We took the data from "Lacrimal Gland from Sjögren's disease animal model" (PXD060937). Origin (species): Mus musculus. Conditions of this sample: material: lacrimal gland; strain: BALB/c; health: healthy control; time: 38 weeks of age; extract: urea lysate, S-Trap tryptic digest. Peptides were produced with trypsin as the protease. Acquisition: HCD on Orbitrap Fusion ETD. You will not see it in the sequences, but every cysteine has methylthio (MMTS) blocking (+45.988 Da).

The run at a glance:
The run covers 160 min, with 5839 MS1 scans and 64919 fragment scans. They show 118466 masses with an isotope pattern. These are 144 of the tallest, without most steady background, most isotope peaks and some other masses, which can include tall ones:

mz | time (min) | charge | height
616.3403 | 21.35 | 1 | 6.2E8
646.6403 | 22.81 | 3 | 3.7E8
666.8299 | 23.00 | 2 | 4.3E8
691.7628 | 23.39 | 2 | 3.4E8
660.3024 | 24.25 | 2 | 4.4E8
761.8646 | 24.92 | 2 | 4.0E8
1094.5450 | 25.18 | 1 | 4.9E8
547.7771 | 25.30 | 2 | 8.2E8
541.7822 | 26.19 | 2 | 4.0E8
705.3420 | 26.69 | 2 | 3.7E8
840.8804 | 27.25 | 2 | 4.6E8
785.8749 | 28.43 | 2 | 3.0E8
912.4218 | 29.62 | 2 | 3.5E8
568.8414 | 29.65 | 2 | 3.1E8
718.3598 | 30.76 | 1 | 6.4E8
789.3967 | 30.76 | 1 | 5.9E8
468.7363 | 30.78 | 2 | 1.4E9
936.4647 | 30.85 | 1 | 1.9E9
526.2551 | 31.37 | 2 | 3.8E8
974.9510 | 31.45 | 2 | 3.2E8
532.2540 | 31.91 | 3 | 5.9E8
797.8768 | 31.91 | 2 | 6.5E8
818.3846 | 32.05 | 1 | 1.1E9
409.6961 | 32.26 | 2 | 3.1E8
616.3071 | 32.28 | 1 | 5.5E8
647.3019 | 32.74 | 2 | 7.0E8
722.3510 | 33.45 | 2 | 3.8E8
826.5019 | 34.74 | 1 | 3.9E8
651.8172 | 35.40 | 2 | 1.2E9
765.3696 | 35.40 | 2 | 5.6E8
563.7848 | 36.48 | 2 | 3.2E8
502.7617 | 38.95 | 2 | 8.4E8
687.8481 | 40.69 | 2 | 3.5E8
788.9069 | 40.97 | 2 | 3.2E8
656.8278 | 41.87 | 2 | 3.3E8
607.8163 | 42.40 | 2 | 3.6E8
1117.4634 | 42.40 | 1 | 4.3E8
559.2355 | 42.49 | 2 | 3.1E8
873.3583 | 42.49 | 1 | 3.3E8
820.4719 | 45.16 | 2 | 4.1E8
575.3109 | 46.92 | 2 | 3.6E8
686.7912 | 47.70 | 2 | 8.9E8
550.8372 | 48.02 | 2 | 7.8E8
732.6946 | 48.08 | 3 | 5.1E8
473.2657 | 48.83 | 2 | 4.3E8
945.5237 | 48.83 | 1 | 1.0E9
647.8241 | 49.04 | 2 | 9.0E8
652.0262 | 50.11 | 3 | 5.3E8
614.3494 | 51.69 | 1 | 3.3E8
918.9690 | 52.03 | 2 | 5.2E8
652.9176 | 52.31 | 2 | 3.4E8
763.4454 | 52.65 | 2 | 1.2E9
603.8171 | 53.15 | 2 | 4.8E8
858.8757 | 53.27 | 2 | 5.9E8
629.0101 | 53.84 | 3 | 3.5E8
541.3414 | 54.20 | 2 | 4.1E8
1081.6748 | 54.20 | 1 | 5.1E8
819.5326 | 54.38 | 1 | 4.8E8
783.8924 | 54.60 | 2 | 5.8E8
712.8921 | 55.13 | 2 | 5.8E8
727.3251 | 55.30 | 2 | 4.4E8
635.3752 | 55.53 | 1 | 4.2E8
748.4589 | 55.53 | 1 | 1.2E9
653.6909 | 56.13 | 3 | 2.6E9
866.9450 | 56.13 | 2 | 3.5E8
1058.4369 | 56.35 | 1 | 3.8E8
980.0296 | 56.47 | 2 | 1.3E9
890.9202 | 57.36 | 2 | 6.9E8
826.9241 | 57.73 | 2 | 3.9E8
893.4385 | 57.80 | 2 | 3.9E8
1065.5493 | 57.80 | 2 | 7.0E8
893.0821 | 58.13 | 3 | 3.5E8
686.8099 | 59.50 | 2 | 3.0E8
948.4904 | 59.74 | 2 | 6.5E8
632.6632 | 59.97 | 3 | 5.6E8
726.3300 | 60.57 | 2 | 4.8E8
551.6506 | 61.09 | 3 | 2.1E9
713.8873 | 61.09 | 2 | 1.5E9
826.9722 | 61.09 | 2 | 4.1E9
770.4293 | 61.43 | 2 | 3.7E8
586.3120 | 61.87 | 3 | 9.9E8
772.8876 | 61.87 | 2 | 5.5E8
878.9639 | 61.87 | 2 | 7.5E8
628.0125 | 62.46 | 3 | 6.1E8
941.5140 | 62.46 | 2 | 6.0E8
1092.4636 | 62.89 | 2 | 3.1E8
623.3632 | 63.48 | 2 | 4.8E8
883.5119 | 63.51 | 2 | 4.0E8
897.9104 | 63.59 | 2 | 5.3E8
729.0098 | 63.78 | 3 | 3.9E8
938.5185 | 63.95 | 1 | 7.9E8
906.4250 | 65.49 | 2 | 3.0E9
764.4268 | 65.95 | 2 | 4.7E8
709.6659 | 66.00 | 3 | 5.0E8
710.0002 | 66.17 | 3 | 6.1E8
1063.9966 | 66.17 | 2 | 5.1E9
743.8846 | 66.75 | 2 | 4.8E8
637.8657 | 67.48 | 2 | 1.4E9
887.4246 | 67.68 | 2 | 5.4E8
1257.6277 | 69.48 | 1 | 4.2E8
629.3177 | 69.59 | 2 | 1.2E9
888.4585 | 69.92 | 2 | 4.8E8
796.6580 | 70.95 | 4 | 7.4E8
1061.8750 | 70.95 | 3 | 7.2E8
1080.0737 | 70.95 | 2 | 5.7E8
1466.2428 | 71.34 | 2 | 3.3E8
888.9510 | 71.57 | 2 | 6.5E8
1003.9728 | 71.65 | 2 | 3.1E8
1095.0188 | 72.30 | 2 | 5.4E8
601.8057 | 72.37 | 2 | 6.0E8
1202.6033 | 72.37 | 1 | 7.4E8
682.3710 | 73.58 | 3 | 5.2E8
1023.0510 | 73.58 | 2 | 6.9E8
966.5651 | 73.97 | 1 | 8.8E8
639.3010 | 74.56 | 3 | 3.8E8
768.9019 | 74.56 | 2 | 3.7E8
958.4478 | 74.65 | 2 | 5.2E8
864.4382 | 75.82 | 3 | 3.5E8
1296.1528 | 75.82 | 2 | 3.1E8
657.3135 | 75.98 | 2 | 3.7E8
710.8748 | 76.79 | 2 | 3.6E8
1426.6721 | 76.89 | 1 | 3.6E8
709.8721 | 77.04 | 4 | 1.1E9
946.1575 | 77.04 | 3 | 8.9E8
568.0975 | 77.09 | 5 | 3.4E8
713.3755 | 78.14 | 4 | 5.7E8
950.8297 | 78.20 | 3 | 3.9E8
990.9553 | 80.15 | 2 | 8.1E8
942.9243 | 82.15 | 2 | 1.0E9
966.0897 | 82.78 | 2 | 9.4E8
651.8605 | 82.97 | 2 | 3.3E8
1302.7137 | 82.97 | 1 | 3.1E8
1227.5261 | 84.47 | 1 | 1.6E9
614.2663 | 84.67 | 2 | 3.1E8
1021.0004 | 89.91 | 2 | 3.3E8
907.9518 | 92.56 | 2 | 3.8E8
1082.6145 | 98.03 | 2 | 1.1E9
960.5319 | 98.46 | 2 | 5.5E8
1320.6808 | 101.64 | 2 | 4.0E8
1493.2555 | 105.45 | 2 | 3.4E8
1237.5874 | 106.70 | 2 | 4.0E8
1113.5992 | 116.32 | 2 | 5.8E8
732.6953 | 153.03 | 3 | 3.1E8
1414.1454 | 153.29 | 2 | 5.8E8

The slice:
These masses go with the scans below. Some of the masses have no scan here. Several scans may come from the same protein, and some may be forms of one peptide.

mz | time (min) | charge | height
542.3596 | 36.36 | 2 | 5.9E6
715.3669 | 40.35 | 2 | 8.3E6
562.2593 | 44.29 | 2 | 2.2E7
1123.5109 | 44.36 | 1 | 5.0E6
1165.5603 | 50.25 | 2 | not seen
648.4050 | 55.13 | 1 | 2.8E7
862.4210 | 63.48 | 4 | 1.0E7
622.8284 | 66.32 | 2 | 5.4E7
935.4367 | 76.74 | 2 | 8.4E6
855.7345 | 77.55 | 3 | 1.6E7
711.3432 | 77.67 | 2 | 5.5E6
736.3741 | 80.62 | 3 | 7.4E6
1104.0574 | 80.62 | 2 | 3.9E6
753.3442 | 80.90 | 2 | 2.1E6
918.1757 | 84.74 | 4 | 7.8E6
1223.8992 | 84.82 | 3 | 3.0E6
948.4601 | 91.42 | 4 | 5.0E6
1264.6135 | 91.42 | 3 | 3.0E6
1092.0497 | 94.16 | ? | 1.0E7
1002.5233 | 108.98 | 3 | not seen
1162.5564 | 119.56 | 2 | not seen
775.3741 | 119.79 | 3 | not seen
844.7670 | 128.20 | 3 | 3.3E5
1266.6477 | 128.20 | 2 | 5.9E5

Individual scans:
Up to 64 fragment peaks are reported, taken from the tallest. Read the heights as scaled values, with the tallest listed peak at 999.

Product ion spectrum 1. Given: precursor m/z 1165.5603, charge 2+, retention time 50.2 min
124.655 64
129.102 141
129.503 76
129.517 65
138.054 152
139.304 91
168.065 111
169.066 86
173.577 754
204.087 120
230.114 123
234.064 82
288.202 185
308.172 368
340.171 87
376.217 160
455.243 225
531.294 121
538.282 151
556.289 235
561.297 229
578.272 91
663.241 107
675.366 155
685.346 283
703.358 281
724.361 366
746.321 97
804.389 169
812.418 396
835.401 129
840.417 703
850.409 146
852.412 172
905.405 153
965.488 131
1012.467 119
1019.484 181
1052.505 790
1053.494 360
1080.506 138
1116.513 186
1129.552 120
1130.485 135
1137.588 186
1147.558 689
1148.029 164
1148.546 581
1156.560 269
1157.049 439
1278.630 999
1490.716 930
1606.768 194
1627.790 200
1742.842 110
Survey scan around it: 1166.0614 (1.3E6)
Fragment assignments:
376.217 → y3 +TQK
561.297 → y5 +GQ
724.361 → y6 +Y
852.412 → y7 +Q
965.488 → y8 +L
1278.630 → y11 +PES
1490.716 → y13 +PD
1627.790 → y14 +H
1080.506 → y18^2
308.172 → b3 +VAH
455.243 → b4 +F
556.289 → b5 +T
703.358 → b6 +F
840.417 → b7 +H
1052.505 → b9 +PD
1606.768 → b14
129.102 → y1-H2O
835.401 → y7-NH3
538.282 → b5-H2O
685.346 → b6-H2O
905.405 → b16-NH3^2
1019.484 → b18-H2O^2
675.366 → a6
812.418 → a7
1156.560 → parent-H2O^2
1157.049 → parent-NH3^2
230.114 → internal QT
Call: VAHFTFHPDPESLQYGQTQK
Est. probability: 0.99

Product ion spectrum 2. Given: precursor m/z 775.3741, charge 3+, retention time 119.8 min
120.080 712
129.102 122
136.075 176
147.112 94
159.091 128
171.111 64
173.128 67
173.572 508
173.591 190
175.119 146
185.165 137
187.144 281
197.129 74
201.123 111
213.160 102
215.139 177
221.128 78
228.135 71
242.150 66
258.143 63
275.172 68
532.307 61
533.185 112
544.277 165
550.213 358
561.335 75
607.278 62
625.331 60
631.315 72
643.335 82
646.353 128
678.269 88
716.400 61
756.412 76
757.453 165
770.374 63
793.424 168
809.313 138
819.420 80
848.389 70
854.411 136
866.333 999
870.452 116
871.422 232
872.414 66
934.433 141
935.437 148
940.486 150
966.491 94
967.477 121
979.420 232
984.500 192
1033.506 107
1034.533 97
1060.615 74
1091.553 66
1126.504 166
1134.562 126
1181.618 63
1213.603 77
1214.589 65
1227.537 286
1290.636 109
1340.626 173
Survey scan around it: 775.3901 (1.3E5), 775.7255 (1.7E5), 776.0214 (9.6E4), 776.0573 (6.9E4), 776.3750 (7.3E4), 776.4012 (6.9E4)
Fragment assignments:
175.119 → y1 +R
550.213 → y4 +PCE
678.269 → y5 +Q
809.313 → y6 +M
866.333 → y7 +G
979.420 → y8 +L
1126.504 → y9 +F
1227.537 → y10 +T
1340.626 → y11 +I
215.139 → b2 +TL
643.335 → b6
871.422 → b8 +NN
984.500 → b9 +I
533.185 → y4-NH3
197.129 → b2-H2O
625.331 → b6-H2O
966.491 → b9-H2O
967.477 → b9-NH3
1181.618 → b11-NH3
187.144 → a2
171.111 → internal AV
228.135 → internal NI
120.080 → immonium F
Call: TLEEAVNNIITFLGMQPCER
Est. probability: 0.99

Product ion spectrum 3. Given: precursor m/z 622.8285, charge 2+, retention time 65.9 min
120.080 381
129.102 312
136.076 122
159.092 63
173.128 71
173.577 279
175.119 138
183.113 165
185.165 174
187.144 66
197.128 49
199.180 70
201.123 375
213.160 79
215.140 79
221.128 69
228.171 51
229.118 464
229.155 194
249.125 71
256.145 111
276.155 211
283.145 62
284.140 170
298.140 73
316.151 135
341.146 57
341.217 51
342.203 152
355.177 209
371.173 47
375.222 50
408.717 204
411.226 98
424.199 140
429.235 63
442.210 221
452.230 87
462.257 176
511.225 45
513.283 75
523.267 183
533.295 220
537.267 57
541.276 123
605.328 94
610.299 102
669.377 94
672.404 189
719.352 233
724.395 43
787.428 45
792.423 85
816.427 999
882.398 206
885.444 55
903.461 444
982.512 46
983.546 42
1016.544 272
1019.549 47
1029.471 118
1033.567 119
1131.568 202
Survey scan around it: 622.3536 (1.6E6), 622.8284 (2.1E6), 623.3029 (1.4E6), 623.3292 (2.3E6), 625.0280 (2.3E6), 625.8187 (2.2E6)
Fragment assignments:
276.155 → y2 +KE
375.222 → y3 +V
462.257 → y4 +S
533.295 → y5 +A
816.427 → y7 +PW
408.717 → y7^2
903.461 → y8 +S
452.230 → y8^2
1016.544 → y9 +L
1131.568 → y10 +D
229.118 → b2 +LD
342.203 → b3 +L
429.235 → b4 +S
885.444 → y8-H2O
411.226 → b4-H2O
201.123 → a2
228.171 → internal VK
256.145 → internal PW-CO
284.140 → internal PW
298.140 → internal DLS-H2O
316.151 → internal DLS
355.177 → internal PWA
371.173 → internal SPW
442.210 → internal SPWA
541.276 → internal PWASV
669.377 → internal PWASVK
159.092 → immonium W
Call: LDLSPWASVKE
Est. probability: 0.99

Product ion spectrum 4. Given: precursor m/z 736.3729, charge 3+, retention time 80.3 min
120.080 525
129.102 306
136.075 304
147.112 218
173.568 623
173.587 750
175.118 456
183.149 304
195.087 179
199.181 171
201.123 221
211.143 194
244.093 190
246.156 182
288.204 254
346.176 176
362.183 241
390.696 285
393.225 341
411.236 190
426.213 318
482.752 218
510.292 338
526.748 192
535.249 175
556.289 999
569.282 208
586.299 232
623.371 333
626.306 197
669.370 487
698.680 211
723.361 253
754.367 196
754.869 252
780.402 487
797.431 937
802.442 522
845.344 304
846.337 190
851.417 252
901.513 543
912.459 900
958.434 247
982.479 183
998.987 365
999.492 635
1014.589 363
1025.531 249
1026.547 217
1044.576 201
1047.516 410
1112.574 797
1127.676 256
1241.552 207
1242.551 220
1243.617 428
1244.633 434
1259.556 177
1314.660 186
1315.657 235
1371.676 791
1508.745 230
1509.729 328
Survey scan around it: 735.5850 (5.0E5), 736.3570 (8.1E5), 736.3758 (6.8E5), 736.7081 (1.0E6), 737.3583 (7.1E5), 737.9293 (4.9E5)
Fragment assignments:
175.118 → y1 +R
246.156 → y2 +A
393.225 → y3 +F
556.289 → y4 +Y
669.370 → y5 +L
797.431 → y6 +Q
912.459 → y7 +D
1025.531 → y8 +L
1112.574 → y9 +S
1243.617 → y10 +M
1314.660 → y11 +A
1371.676 → y12 +G
1508.745 → y13 +H
754.869 → y13^2
998.987 → y18^2
1047.516 → y19^2 +P
698.680 → y19^3
211.143 → b2 +LP
482.752 → b10^2
780.402 → y6-NH3
183.149 → a2
195.087 → internal HG
201.123 → internal SL
244.093 → internal DQ
586.299 → internal PGGNIF
120.080 → immonium F
136.075 → immonium Y
999.492 → y18^2 M+1
1315.657 → y11 M+1
Call: LPGGNIFHGAMSLDQLYFAR
Est. probability: 0.99

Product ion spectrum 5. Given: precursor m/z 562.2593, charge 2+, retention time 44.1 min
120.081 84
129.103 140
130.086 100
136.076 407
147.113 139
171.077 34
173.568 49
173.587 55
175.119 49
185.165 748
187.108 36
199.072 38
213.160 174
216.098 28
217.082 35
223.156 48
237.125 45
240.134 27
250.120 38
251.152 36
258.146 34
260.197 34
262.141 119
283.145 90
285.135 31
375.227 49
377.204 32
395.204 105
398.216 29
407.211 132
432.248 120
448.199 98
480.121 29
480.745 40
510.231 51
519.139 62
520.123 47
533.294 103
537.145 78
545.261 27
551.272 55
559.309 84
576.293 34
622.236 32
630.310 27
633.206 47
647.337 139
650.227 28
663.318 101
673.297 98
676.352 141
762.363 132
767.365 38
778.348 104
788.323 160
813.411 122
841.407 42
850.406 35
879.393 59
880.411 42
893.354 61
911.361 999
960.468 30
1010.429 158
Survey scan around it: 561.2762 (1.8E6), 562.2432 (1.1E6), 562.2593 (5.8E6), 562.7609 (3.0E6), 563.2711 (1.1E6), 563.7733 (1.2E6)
Fragment assignments:
147.113 → y1 +K
262.141 → y2 +D
375.227 → y3 +I
432.248 → y4 +G
533.294 → y5 +T
647.337 → y6 +N
762.363 → y7 +D
911.361 → y8 +C
1010.429 → y9 +V
213.160 → b2 +LV
129.103 → y1-H2O
130.086 → y1-NH3
258.146 → y5-H2O^2
630.310 → y6-NH3
893.354 → y8-H2O
185.165 → a2
216.098 → internal NT
480.121 → internal CDNT
Call: LVCDNTGIDK
Est. probability: 0.99

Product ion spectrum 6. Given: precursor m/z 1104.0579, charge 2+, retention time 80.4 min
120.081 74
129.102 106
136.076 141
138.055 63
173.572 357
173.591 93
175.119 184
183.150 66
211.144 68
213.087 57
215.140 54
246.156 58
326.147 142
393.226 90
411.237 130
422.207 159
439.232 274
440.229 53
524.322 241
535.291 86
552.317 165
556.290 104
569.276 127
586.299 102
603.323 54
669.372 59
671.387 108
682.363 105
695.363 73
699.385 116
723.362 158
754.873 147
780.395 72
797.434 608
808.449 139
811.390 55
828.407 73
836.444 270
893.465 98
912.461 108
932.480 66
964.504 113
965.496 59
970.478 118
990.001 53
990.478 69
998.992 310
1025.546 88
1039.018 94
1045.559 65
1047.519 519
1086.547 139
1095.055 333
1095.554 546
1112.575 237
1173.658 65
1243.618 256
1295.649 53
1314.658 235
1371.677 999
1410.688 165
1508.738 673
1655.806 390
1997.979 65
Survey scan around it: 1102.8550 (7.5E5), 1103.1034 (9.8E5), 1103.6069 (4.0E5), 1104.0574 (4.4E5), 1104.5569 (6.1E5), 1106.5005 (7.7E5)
The same neutral mass as scan 4, in a different charge state and at about the same time. The peaks in common include that scan's y9, y10, y11, y12, y13, y13^2, y18^2 and y19^2.
Fragment assignments:
175.119 → y1 +R
246.156 → y2 +A
393.226 → y3 +F
556.290 → y4 +Y
669.372 → y5 +L
797.434 → y6 +Q
912.461 → y7 +D
1025.546 → y8 +L
1112.575 → y9 +S
1243.618 → y10 +M
1314.658 → y11 +A
1371.677 → y12 +G
1508.738 → y13 +H
754.873 → y13^2
1655.806 → y14 +F
828.407 → y14^2
970.478 → y17^2 +GNI
998.992 → y18^2 +G
1047.519 → y19^2 +P
211.144 → b2 +LP
439.232 → b5 +GGN
552.317 → b6 +I
699.385 → b7 +F
836.444 → b8 +H
893.465 → b9 +G
964.504 → b10 +A
1095.554 → b11 +M
1410.688 → b14 +SLD
990.478 → y18-NH3^2
422.207 → b5-NH3
535.291 → b6-NH3
682.363 → b7-NH3
183.150 → a2
411.237 → a5
524.322 → a6
671.387 → a7
808.449 → a8
1095.055 → parent-H2O^2
326.147 → internal PGGN
586.299 → internal PGGNIF
120.081 → immonium F
136.076 → immonium Y
Call: LPGGNIFHGAMSLDQLYFAR
Est. probability: 0.99

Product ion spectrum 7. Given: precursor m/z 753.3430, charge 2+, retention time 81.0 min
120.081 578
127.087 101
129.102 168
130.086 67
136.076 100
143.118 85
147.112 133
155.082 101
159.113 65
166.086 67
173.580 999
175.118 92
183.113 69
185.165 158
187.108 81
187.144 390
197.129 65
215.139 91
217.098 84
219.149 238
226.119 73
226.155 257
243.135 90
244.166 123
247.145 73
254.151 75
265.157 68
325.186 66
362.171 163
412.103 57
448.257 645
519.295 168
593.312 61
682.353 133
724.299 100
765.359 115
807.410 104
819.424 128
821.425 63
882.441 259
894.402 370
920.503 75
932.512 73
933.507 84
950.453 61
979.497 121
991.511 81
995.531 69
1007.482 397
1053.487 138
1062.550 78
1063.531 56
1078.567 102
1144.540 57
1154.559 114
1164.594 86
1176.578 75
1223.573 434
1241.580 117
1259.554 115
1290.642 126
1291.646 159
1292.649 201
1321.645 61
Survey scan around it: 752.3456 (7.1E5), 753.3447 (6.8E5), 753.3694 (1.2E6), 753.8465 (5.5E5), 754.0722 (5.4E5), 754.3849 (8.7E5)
Fragment assignments:
147.112 → y1 +K
448.257 → y4 +PGF
519.295 → y5 +A
682.353 → y6 +Y
882.441 → y8 +EA
995.531 → y9 +I
1259.554 → y11 +DC
247.145 → b2 +VF
362.171 → b3 +D
129.102 → y1-H2O
130.086 → y1-NH3
219.149 → a2
226.119 → internal APG
412.103 → internal FDC
120.081 → immonium F
136.076 → immonium Y
Call: VFDCIEAYAPGFK
Est. probability: 0.99

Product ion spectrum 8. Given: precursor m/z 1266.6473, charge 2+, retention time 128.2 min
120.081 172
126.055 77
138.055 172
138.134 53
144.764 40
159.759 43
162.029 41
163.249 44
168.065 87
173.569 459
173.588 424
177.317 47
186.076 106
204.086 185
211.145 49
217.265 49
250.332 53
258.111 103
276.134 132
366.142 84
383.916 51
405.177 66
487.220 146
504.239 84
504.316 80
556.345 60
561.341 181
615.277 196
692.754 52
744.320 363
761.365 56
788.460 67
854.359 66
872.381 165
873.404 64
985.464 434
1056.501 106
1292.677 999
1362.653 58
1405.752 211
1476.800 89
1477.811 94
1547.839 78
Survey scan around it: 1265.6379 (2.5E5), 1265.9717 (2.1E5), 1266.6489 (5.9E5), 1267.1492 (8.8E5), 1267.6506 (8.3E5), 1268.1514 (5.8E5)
Fragment assignments:
504.316 → y4
561.341 → y5 +G
788.460 → y7 +NL
1292.677 → y11
1405.752 → y12 +I
1476.800 → y13 +A
1547.839 → y14 +A
487.220 → b4
615.277 → b5 +Q
744.320 → b6 +E
872.381 → b7 +Q
985.464 → b8 +L
1056.501 → b9 +A
854.359 → b7-H2O
211.145 → internal IP
258.111 → internal QE
276.134 → internal FQ
405.177 → internal FQE
120.081 → immonium F
1477.811 → y13 M+1
Call: [Gln->pyro-Glu]-QDIFQEQLAAIPEFMNLGPLFK
Est. probability: 0.99

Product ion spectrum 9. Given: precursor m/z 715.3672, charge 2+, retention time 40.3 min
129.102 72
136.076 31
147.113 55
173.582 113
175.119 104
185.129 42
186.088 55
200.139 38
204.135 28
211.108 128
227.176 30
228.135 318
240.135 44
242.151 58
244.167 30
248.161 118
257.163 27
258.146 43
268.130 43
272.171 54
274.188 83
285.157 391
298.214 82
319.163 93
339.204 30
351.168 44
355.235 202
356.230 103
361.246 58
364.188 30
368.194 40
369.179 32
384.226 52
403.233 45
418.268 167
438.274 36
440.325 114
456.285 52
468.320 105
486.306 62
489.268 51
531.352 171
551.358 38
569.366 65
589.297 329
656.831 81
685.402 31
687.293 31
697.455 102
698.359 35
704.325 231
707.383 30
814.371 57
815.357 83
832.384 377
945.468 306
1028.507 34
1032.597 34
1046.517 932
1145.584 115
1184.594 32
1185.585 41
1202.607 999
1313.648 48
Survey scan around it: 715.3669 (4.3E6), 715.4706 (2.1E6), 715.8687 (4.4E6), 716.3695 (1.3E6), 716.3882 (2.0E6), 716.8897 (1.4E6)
Fragment assignments:
175.119 → y1 +R
274.188 → y2 +V
403.233 → y3 +E
589.297 → y5 +GE
704.325 → y6 +D
832.384 → y7 +Q
945.468 → y8 +L
1046.517 → y9 +T
1145.584 → y10 +V
1202.607 → y11 +G
228.135 → b2 +VQ
285.157 → b3 +G
384.226 → b4 +V
687.293 → y6-NH3
814.371 → y7-H2O
815.357 → y7-NH3
1028.507 → y9-H2O
1184.594 → y11-H2O
1185.585 → y11-NH3
1313.648 → y12-NH3
656.831 → y12-H2O^2
211.108 → b2-NH3
268.130 → b3-NH3
200.139 → a2
257.163 → a3
356.230 → a4
186.088 → internal QG
240.135 → internal GVT-H2O
242.151 → internal LQ
258.146 → internal GVT
Call: VQGVTLQDGEEVR
Est. probability: 0.99

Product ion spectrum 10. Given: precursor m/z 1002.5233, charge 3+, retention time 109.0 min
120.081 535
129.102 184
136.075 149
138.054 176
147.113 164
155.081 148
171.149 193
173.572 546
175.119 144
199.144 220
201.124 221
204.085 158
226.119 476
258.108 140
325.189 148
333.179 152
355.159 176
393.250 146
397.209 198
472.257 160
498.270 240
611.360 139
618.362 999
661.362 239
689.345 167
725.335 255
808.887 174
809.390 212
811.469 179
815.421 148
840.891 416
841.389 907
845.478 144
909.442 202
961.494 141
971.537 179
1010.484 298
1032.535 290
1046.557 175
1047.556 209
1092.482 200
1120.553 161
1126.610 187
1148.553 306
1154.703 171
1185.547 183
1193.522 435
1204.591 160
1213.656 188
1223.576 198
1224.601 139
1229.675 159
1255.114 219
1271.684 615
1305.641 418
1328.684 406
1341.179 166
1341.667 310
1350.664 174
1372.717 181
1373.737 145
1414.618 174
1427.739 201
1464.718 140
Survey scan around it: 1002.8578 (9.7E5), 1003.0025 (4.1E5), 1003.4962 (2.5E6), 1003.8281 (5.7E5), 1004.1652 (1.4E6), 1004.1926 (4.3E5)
Fragment assignments:
147.113 → y1 +K
393.250 → y3 +FV
618.362 → y6 +PGA
1046.557 → y9 +EWL
1271.684 → y11 +PQ
1372.717 → y12 +T
1229.675 → y22^2
199.144 → b2 +VV
129.102 → y1-H2O
171.149 → a2
226.119 → internal PGA
325.189 → internal PQV
355.159 → internal PQE
472.257 → internal PGAFV
120.081 → immonium F
1047.556 → y9 M+1
Call: VVLSCASPQVTFLELTPQEWLPGAFVK
Est. probability: 0.90

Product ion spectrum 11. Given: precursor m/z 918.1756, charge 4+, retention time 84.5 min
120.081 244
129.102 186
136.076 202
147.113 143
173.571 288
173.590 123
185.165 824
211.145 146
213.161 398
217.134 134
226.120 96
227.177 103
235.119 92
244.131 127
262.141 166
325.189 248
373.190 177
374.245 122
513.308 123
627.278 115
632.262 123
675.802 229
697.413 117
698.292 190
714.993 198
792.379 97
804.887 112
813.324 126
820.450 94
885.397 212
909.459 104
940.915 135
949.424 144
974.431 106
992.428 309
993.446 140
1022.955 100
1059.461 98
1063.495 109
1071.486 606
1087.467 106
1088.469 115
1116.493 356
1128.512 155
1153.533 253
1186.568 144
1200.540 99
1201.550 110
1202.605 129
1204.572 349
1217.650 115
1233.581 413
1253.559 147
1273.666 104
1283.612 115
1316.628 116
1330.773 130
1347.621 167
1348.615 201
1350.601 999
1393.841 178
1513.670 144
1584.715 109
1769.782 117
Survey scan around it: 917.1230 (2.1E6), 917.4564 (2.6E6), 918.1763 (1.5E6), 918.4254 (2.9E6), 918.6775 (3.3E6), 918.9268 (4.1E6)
Against scan 5, the neutral mass is about 2546.17 Da heavier. The peaks in common include scan 5's b2, y1 and y2.
Fragment assignments:
147.113 → y1 +K
262.141 → y2 +D
698.292 → y6
813.324 → y7 +D
1059.461 → y9 +FV
1116.493 → y10 +G
1253.559 → y11 +H
627.278 → y11^2
1350.601 → y12 +P
675.802 → y12^2
1513.670 → y13 +Y
1584.715 → y14 +A
1769.782 → y16 +AN
885.397 → y16^2
949.424 → y17^2 +Q
1022.955 → y18^2 +F
1071.486 → y19^2 +P
1128.512 → y20^2 +N
1233.581 → y22^2 +PL
213.161 → b2 +LV
1204.572 → b11
129.102 → y1-H2O
244.131 → y2-H2O
940.915 → y17-NH3^2
1088.469 → b10-NH3
1186.568 → b11-H2O
1283.612 → b12-H2O
804.887 → b15-NH3^2
185.165 → a2
211.145 → internal PL
235.119 → internal PH
325.189 → internal PLN
373.190 → internal PFQ
120.081 → immonium F
136.076 → immonium Y
Call: LVCDNTGIDKVPLNPFQANAYPHGFVDCSSIDK
Est. probability: 0.90

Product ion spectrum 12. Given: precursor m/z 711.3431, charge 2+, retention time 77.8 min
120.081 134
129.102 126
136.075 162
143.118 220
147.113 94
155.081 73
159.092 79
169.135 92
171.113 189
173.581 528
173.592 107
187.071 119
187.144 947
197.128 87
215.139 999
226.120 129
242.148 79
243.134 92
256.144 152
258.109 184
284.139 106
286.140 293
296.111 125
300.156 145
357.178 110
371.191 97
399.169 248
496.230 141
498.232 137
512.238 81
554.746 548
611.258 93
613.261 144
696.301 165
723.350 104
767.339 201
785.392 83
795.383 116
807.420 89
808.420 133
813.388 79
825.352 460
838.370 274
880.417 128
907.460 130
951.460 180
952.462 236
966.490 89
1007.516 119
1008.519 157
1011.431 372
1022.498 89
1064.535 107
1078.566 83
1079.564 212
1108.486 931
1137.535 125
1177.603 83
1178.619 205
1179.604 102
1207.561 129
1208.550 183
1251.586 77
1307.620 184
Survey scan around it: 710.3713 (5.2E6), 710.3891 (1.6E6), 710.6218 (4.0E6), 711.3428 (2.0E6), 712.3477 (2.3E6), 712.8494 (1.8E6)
Fragment assignments:
147.113 → y1 +K
296.111 → y2 +C
496.230 → y4 +TV
611.258 → y5 +D
825.352 → y7 +DV
1011.431 → y8 +W
1108.486 → y9 +P
554.746 → y9^2
1207.561 → y10 +V
215.139 → b2 +TI
129.102 → y1-H2O
197.128 → b2-H2O
187.144 → a2
256.144 → internal PW-CO
284.139 → internal PW
399.169 → internal PWD
613.261 → internal PWDVD
159.092 → immonium W
Call: TIVPWDVDTVCK
Est. probability: 0.99
Likely co-fragmented peptide: VADALASAAGHLDDLPGALSALSDLHAHK (4+), giving b2 171.113, b3 286.140, b4 357.178, y10 1078.566, b14 1307.620

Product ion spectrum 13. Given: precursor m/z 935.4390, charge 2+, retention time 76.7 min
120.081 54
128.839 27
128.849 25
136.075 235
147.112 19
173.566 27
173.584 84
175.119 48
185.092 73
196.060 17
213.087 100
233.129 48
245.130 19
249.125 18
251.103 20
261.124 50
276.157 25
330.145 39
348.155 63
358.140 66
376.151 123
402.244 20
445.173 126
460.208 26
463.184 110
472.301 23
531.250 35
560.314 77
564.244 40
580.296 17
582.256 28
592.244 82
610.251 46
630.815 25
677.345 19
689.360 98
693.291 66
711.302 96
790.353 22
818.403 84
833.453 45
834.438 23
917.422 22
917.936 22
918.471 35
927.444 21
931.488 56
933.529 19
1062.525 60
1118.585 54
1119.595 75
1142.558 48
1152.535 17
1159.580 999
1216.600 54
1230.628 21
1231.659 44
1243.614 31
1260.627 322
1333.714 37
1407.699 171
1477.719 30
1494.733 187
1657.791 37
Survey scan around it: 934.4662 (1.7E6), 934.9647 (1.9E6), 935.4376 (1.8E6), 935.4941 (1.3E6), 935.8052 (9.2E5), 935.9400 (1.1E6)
Fragment assignments:
175.119 → y1 +R
402.244 → y3 +LN
560.314 → y5 +GT
689.360 → y6 +E
818.403 → y7 +E
931.488 → y8 +L
1062.525 → y9 +M
1159.580 → y10 +P
580.296 → y10^2
1260.627 → y11 +T
630.815 → y11^2
1407.699 → y12 +F
1494.733 → y13 +S
1657.791 → y14 +Y
213.087 → b2 +DP
376.151 → b3 +Y
463.184 → b4 +S
610.251 → b5 +F
711.302 → b6 +T
1142.558 → y10-NH3
1243.614 → y11-NH3
1477.719 → y13-NH3
358.140 → b3-H2O
445.173 → b4-H2O
592.244 → b5-H2O
693.291 → b6-H2O
790.353 → b7-H2O
185.092 → a2
348.155 → a3
582.256 → a5
233.129 → internal PY-CO
245.130 → internal ML
249.125 → internal FT
251.103 → internal YS
261.124 → internal PY
120.081 → immonium F
136.075 → immonium Y
Call: DPYSFTPMLEEGTLNR
Est. probability: 0.99

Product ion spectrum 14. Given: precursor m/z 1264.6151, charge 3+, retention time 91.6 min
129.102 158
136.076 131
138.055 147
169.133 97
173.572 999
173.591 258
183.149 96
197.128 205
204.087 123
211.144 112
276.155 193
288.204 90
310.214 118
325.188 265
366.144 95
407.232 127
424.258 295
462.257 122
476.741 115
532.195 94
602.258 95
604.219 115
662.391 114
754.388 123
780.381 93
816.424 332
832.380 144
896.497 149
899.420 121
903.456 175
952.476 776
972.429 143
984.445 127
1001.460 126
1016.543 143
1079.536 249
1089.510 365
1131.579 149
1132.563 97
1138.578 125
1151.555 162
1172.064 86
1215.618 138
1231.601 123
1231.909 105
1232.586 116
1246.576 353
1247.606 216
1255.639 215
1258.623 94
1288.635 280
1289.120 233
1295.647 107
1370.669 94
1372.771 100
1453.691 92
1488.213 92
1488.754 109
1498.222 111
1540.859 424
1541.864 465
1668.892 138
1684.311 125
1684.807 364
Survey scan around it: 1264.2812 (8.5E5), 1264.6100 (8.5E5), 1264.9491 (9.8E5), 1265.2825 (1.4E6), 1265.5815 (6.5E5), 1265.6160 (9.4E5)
Fragment assignments:
276.155 → y2 +KE
462.257 → y4 +SV
816.424 → y7 +PWA
903.456 → y8 +S
1016.543 → y9 +L
1131.579 → y10 +D
1372.771 → y12 +KL
1288.635 → y23^2
1498.222 → y27^2
1684.311 → y30^2 +PFQ
197.128 → b2 +VP
310.214 → b3 +L
424.258 → b4 +N
1215.618 → b11
1488.213 → b27^2
1453.691 → y26-H2O^2
407.232 → b4-NH3
1295.647 → b12-NH3
1488.754 → b14-H2O
169.133 → a2
1258.623 → parent-NH3^3
325.188 → internal PLN
136.076 → immonium Y
1684.807 → y30^2 M+1
Call: VPLNPFQANAYPHGFVDCSSIDKLDLSPWASVKE via the M+1 peak
Est. probability: 0.90

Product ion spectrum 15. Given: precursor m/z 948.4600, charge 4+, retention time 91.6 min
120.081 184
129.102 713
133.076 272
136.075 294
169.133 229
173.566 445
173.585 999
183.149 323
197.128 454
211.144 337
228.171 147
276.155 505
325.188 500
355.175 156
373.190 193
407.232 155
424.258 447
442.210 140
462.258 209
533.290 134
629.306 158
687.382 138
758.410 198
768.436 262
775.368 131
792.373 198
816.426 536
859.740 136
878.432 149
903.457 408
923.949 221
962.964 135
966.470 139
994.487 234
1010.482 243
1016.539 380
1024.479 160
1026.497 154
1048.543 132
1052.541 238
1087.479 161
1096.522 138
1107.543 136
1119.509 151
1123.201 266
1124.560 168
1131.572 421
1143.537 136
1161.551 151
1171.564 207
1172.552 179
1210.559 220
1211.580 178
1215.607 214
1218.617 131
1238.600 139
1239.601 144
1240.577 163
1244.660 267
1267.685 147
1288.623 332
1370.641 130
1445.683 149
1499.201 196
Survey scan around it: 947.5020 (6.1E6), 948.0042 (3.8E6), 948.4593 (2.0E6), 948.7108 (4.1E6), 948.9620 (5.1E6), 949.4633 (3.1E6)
Against scan 3, this peptide measures about 2546.17 Da heavier. Shared peaks include scan 3's y2, y4, y5, y7, y8, y9 and y10.
Fragment assignments:
276.155 → y2 +KE
462.258 → y4 +SV
533.290 → y5 +A
816.426 → y7 +PW
903.457 → y8 +S
1016.539 → y9 +L
1131.572 → y10 +D
1244.660 → y11 +L
1171.564 → y21^2
1288.623 → y23^2 +PH
1123.201 → y30^3
197.128 → b2 +VP
424.258 → b4 +LN
1052.541 → b10
1215.607 → b11 +Y
1172.552 → b32^3
407.232 → b4-NH3
1087.479 → b20-NH3^2
1143.537 → b21-H2O^2
169.133 → a2
183.149 → internal PL-CO
211.144 → internal PL
228.171 → internal VK
325.188 → internal PLN
355.175 → internal PWA
373.190 → internal PFQ
442.210 → internal SPWA
629.306 → internal PFQANA
120.081 → immonium F
136.075 → immonium Y
Call: VPLNPFQANAYPHGFVDCSSIDKLDLSPWASVKE
Est. probability: 0.90

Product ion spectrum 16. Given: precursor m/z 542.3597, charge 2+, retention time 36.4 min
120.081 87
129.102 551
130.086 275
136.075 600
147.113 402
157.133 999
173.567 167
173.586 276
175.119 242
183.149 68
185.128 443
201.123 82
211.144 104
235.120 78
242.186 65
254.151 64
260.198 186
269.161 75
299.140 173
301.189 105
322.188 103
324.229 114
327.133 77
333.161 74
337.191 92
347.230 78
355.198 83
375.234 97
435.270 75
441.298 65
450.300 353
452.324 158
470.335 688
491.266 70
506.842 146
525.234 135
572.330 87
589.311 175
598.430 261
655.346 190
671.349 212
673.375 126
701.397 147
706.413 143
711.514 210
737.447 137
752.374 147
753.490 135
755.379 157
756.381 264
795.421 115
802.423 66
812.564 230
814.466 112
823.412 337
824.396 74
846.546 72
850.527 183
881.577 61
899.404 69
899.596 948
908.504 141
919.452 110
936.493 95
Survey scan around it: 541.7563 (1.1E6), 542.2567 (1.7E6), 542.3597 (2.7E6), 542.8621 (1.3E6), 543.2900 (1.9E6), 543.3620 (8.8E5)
Fragment assignments:
147.113 → y1 +K
260.198 → y2 +L
470.335 → y4 +PL
598.430 → y5 +K
711.514 → y6 +L
812.564 → y7 +T
899.596 → y8 +S
450.300 → y8^2
506.842 → y9^2 +L
185.128 → b2 +AL
129.102 → y1-H2O
130.086 → y1-NH3
242.186 → y2-H2O
452.324 → y4-H2O
881.577 → y8-H2O
441.298 → y8-H2O^2
254.151 → b3-H2O
355.198 → b4-H2O
157.133 → a2
183.149 → internal PL-CO
201.123 → internal LS
211.144 → internal PL
324.229 → internal PLL
Call: ALSTLKPLLK
Est. probability: 0.99

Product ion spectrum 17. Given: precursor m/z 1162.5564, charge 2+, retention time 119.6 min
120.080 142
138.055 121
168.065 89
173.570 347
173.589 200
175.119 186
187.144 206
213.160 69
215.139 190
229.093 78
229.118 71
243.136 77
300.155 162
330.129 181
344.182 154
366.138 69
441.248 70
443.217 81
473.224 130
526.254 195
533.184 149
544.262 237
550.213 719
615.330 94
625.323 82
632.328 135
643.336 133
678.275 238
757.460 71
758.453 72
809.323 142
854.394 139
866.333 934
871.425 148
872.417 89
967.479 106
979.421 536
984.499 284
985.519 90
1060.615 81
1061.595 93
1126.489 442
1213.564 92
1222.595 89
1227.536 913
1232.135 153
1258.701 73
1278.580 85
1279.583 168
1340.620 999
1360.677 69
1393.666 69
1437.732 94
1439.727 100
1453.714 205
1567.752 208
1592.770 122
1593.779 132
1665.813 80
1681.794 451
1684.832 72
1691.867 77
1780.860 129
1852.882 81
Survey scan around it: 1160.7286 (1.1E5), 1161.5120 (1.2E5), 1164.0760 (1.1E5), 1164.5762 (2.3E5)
The same neutral mass as scan 2, at another charge and at about the same time. Recurring here: scan 2's y4, y5, y6, y7, y8, y9, y10 and y11.
Fragment assignments:
175.119 → y1 +R
550.213 → y4 +PCE
678.275 → y5 +Q
809.323 → y6 +M
866.333 → y7 +G
979.421 → y8 +L
1126.489 → y9 +F
1227.536 → y10 +T
1340.620 → y11 +I
1453.714 → y12 +I
1567.752 → y13 +N
1681.794 → y14 +N
1780.860 → y15 +V
215.139 → b2 +TL
344.182 → b3 +E
473.224 → b4 +E
544.262 → b5 +A
643.336 → b6 +V
871.425 → b8 +NN
984.499 → b9 +I
533.184 → y4-NH3
526.254 → b5-H2O
625.323 → b6-H2O
854.394 → b8-NH3
967.479 → b9-NH3
187.144 → a2
229.093 → internal NN
243.136 → internal LE
300.155 → internal EAV
330.129 → internal EEA
441.248 → internal VNNI
443.217 → internal LEEA
120.080 → immonium F
Call: TLEEAVNNIITFLGMQPCER
Est. probability: 0.99

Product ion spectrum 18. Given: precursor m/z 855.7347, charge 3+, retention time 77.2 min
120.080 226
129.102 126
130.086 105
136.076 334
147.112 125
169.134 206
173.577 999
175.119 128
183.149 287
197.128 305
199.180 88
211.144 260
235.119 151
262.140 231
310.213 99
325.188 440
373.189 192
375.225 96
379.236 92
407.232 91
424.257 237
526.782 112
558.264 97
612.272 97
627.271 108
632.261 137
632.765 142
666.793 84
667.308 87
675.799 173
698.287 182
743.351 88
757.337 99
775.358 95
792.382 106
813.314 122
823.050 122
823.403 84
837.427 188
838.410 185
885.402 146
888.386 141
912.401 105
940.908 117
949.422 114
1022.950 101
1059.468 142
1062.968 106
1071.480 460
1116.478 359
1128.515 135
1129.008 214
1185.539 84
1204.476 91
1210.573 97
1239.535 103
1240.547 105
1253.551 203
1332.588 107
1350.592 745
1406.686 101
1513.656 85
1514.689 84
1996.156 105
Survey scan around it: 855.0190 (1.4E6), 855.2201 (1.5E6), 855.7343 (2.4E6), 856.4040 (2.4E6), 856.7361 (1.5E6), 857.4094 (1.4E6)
Against scan 11, this peptide measures about 1104.49 Da lighter. Recurring here: that scan's y12, y12^2, y13, y16^2, y17^2, y18^2, y19^2 and y20^2.
Fragment assignments:
147.112 → y1 +K
262.140 → y2 +D
375.225 → y3 +I
698.287 → y6 +CSS
813.314 → y7 +D
1059.468 → y9 +FV
1116.478 → y10 +G
1253.551 → y11 +H
627.271 → y11^2
1350.592 → y12 +P
675.799 → y12^2
1513.656 → y13 +Y
757.337 → y13^2
885.402 → y16^2 +ANA
949.422 → y17^2 +Q
1022.950 → y18^2 +F
1071.480 → y19^2 +P
1128.515 → y20^2 +N
197.128 → b2 +VP
310.213 → b3 +L
424.257 → b4 +N
129.102 → y1-H2O
130.086 → y1-NH3
1332.588 → y12-H2O
666.793 → y12-H2O^2
940.908 → y17-NH3^2
1062.968 → y19-NH3^2
407.232 → b4-NH3
169.134 → a2
183.149 → internal PL-CO
211.144 → internal PL
235.119 → internal PH
325.188 → internal PLN
373.189 → internal PFQ
120.080 → immonium F
136.076 → immonium Y
1129.008 → y20^2 M+1
Call: VPLNPFQANAYPHGFVDCSSIDK
Est. probability: 0.99

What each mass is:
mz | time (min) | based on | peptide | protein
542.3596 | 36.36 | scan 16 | ALSTLKPLLK | Pyroxd2
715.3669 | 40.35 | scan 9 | VQGVTLQDGEEVR | a variant or close relative of Pyroxd2
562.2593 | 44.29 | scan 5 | LVCDNTGIDK | Lpo
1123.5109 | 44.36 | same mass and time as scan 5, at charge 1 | LVCDNTGIDK | Lpo
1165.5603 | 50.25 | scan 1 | VAHFTFHPDPESLQYGQTQK | Bckdhb
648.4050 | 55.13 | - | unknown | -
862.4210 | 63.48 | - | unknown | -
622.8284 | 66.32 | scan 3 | LDLSPWASVKE | Lpo
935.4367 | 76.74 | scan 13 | DPYSFTPMLEEGTLNR | Pyroxd2
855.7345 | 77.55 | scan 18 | VPLNPFQANAYPHGFVDCSSIDK | Lpo
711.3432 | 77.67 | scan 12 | TIVPWDVDTVCK | Bckdhb
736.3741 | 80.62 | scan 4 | LPGGNIFHGAMSLDQLYFAR | Pyroxd2
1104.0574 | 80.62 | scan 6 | LPGGNIFHGAMSLDQLYFAR | Pyroxd2
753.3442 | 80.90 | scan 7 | VFDCIEAYAPGFK | Pyroxd2
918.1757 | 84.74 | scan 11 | LVCDNTGIDKVPLNPFQANAYPHGFVDCSSIDK | Lpo
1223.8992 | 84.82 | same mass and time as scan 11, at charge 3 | LVCDNTGIDKVPLNPFQANAYPHGFVDCSSIDK | Lpo
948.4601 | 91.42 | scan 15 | VPLNPFQANAYPHGFVDCSSIDKLDLSPWASVKE | Lpo
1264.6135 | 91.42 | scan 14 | VPLNPFQANAYPHGFVDCSSIDKLDLSPWASVKE via the M+1 peak | Lpo
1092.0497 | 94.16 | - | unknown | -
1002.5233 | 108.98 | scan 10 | VVLSCASPQVTFLELTPQEWLPGAFVK | Pyroxd2
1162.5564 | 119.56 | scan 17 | TLEEAVNNIITFLGMQPCER | Copg2
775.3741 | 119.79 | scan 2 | TLEEAVNNIITFLGMQPCER | Copg2
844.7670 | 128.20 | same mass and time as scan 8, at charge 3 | [Gln->pyro-Glu]-QDIFQEQLAAIPEFMNLGPLFK | Copg2
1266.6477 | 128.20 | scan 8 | [Gln->pyro-Glu]-QDIFQEQLAAIPEFMNLGPLFK | Copg2

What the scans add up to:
- Scans 1 and 12: 2 peptides of 2-oxoisovalerate dehydrogenase subunit beta, mitochondrial (Bckdhb, Q6P3A8). These scans cover residues 49-68 and 304-315 of its 390 residues.
- Scans 2, 8 and 17: 2 peptides of Coatomer subunit gamma-2 (Copg2, Q9QXK3). These scans cover residues 608-629 and 793-812 of its 871 residues.
- Scans 3, 5, 11, 14, 15 and 18: 5 peptides of Lactoperoxidase (Lpo, Q5SW46). These scans cover residues 667-710 of its 710 residues.
- Scans 4, 6, 7, 9, 10, 13 and 16: 6 peptides of Pyridine nucleotide-disulfide oxidoreductase domain-containing protein 2 (Pyroxd2, Q3U4I7) or of its close relatives.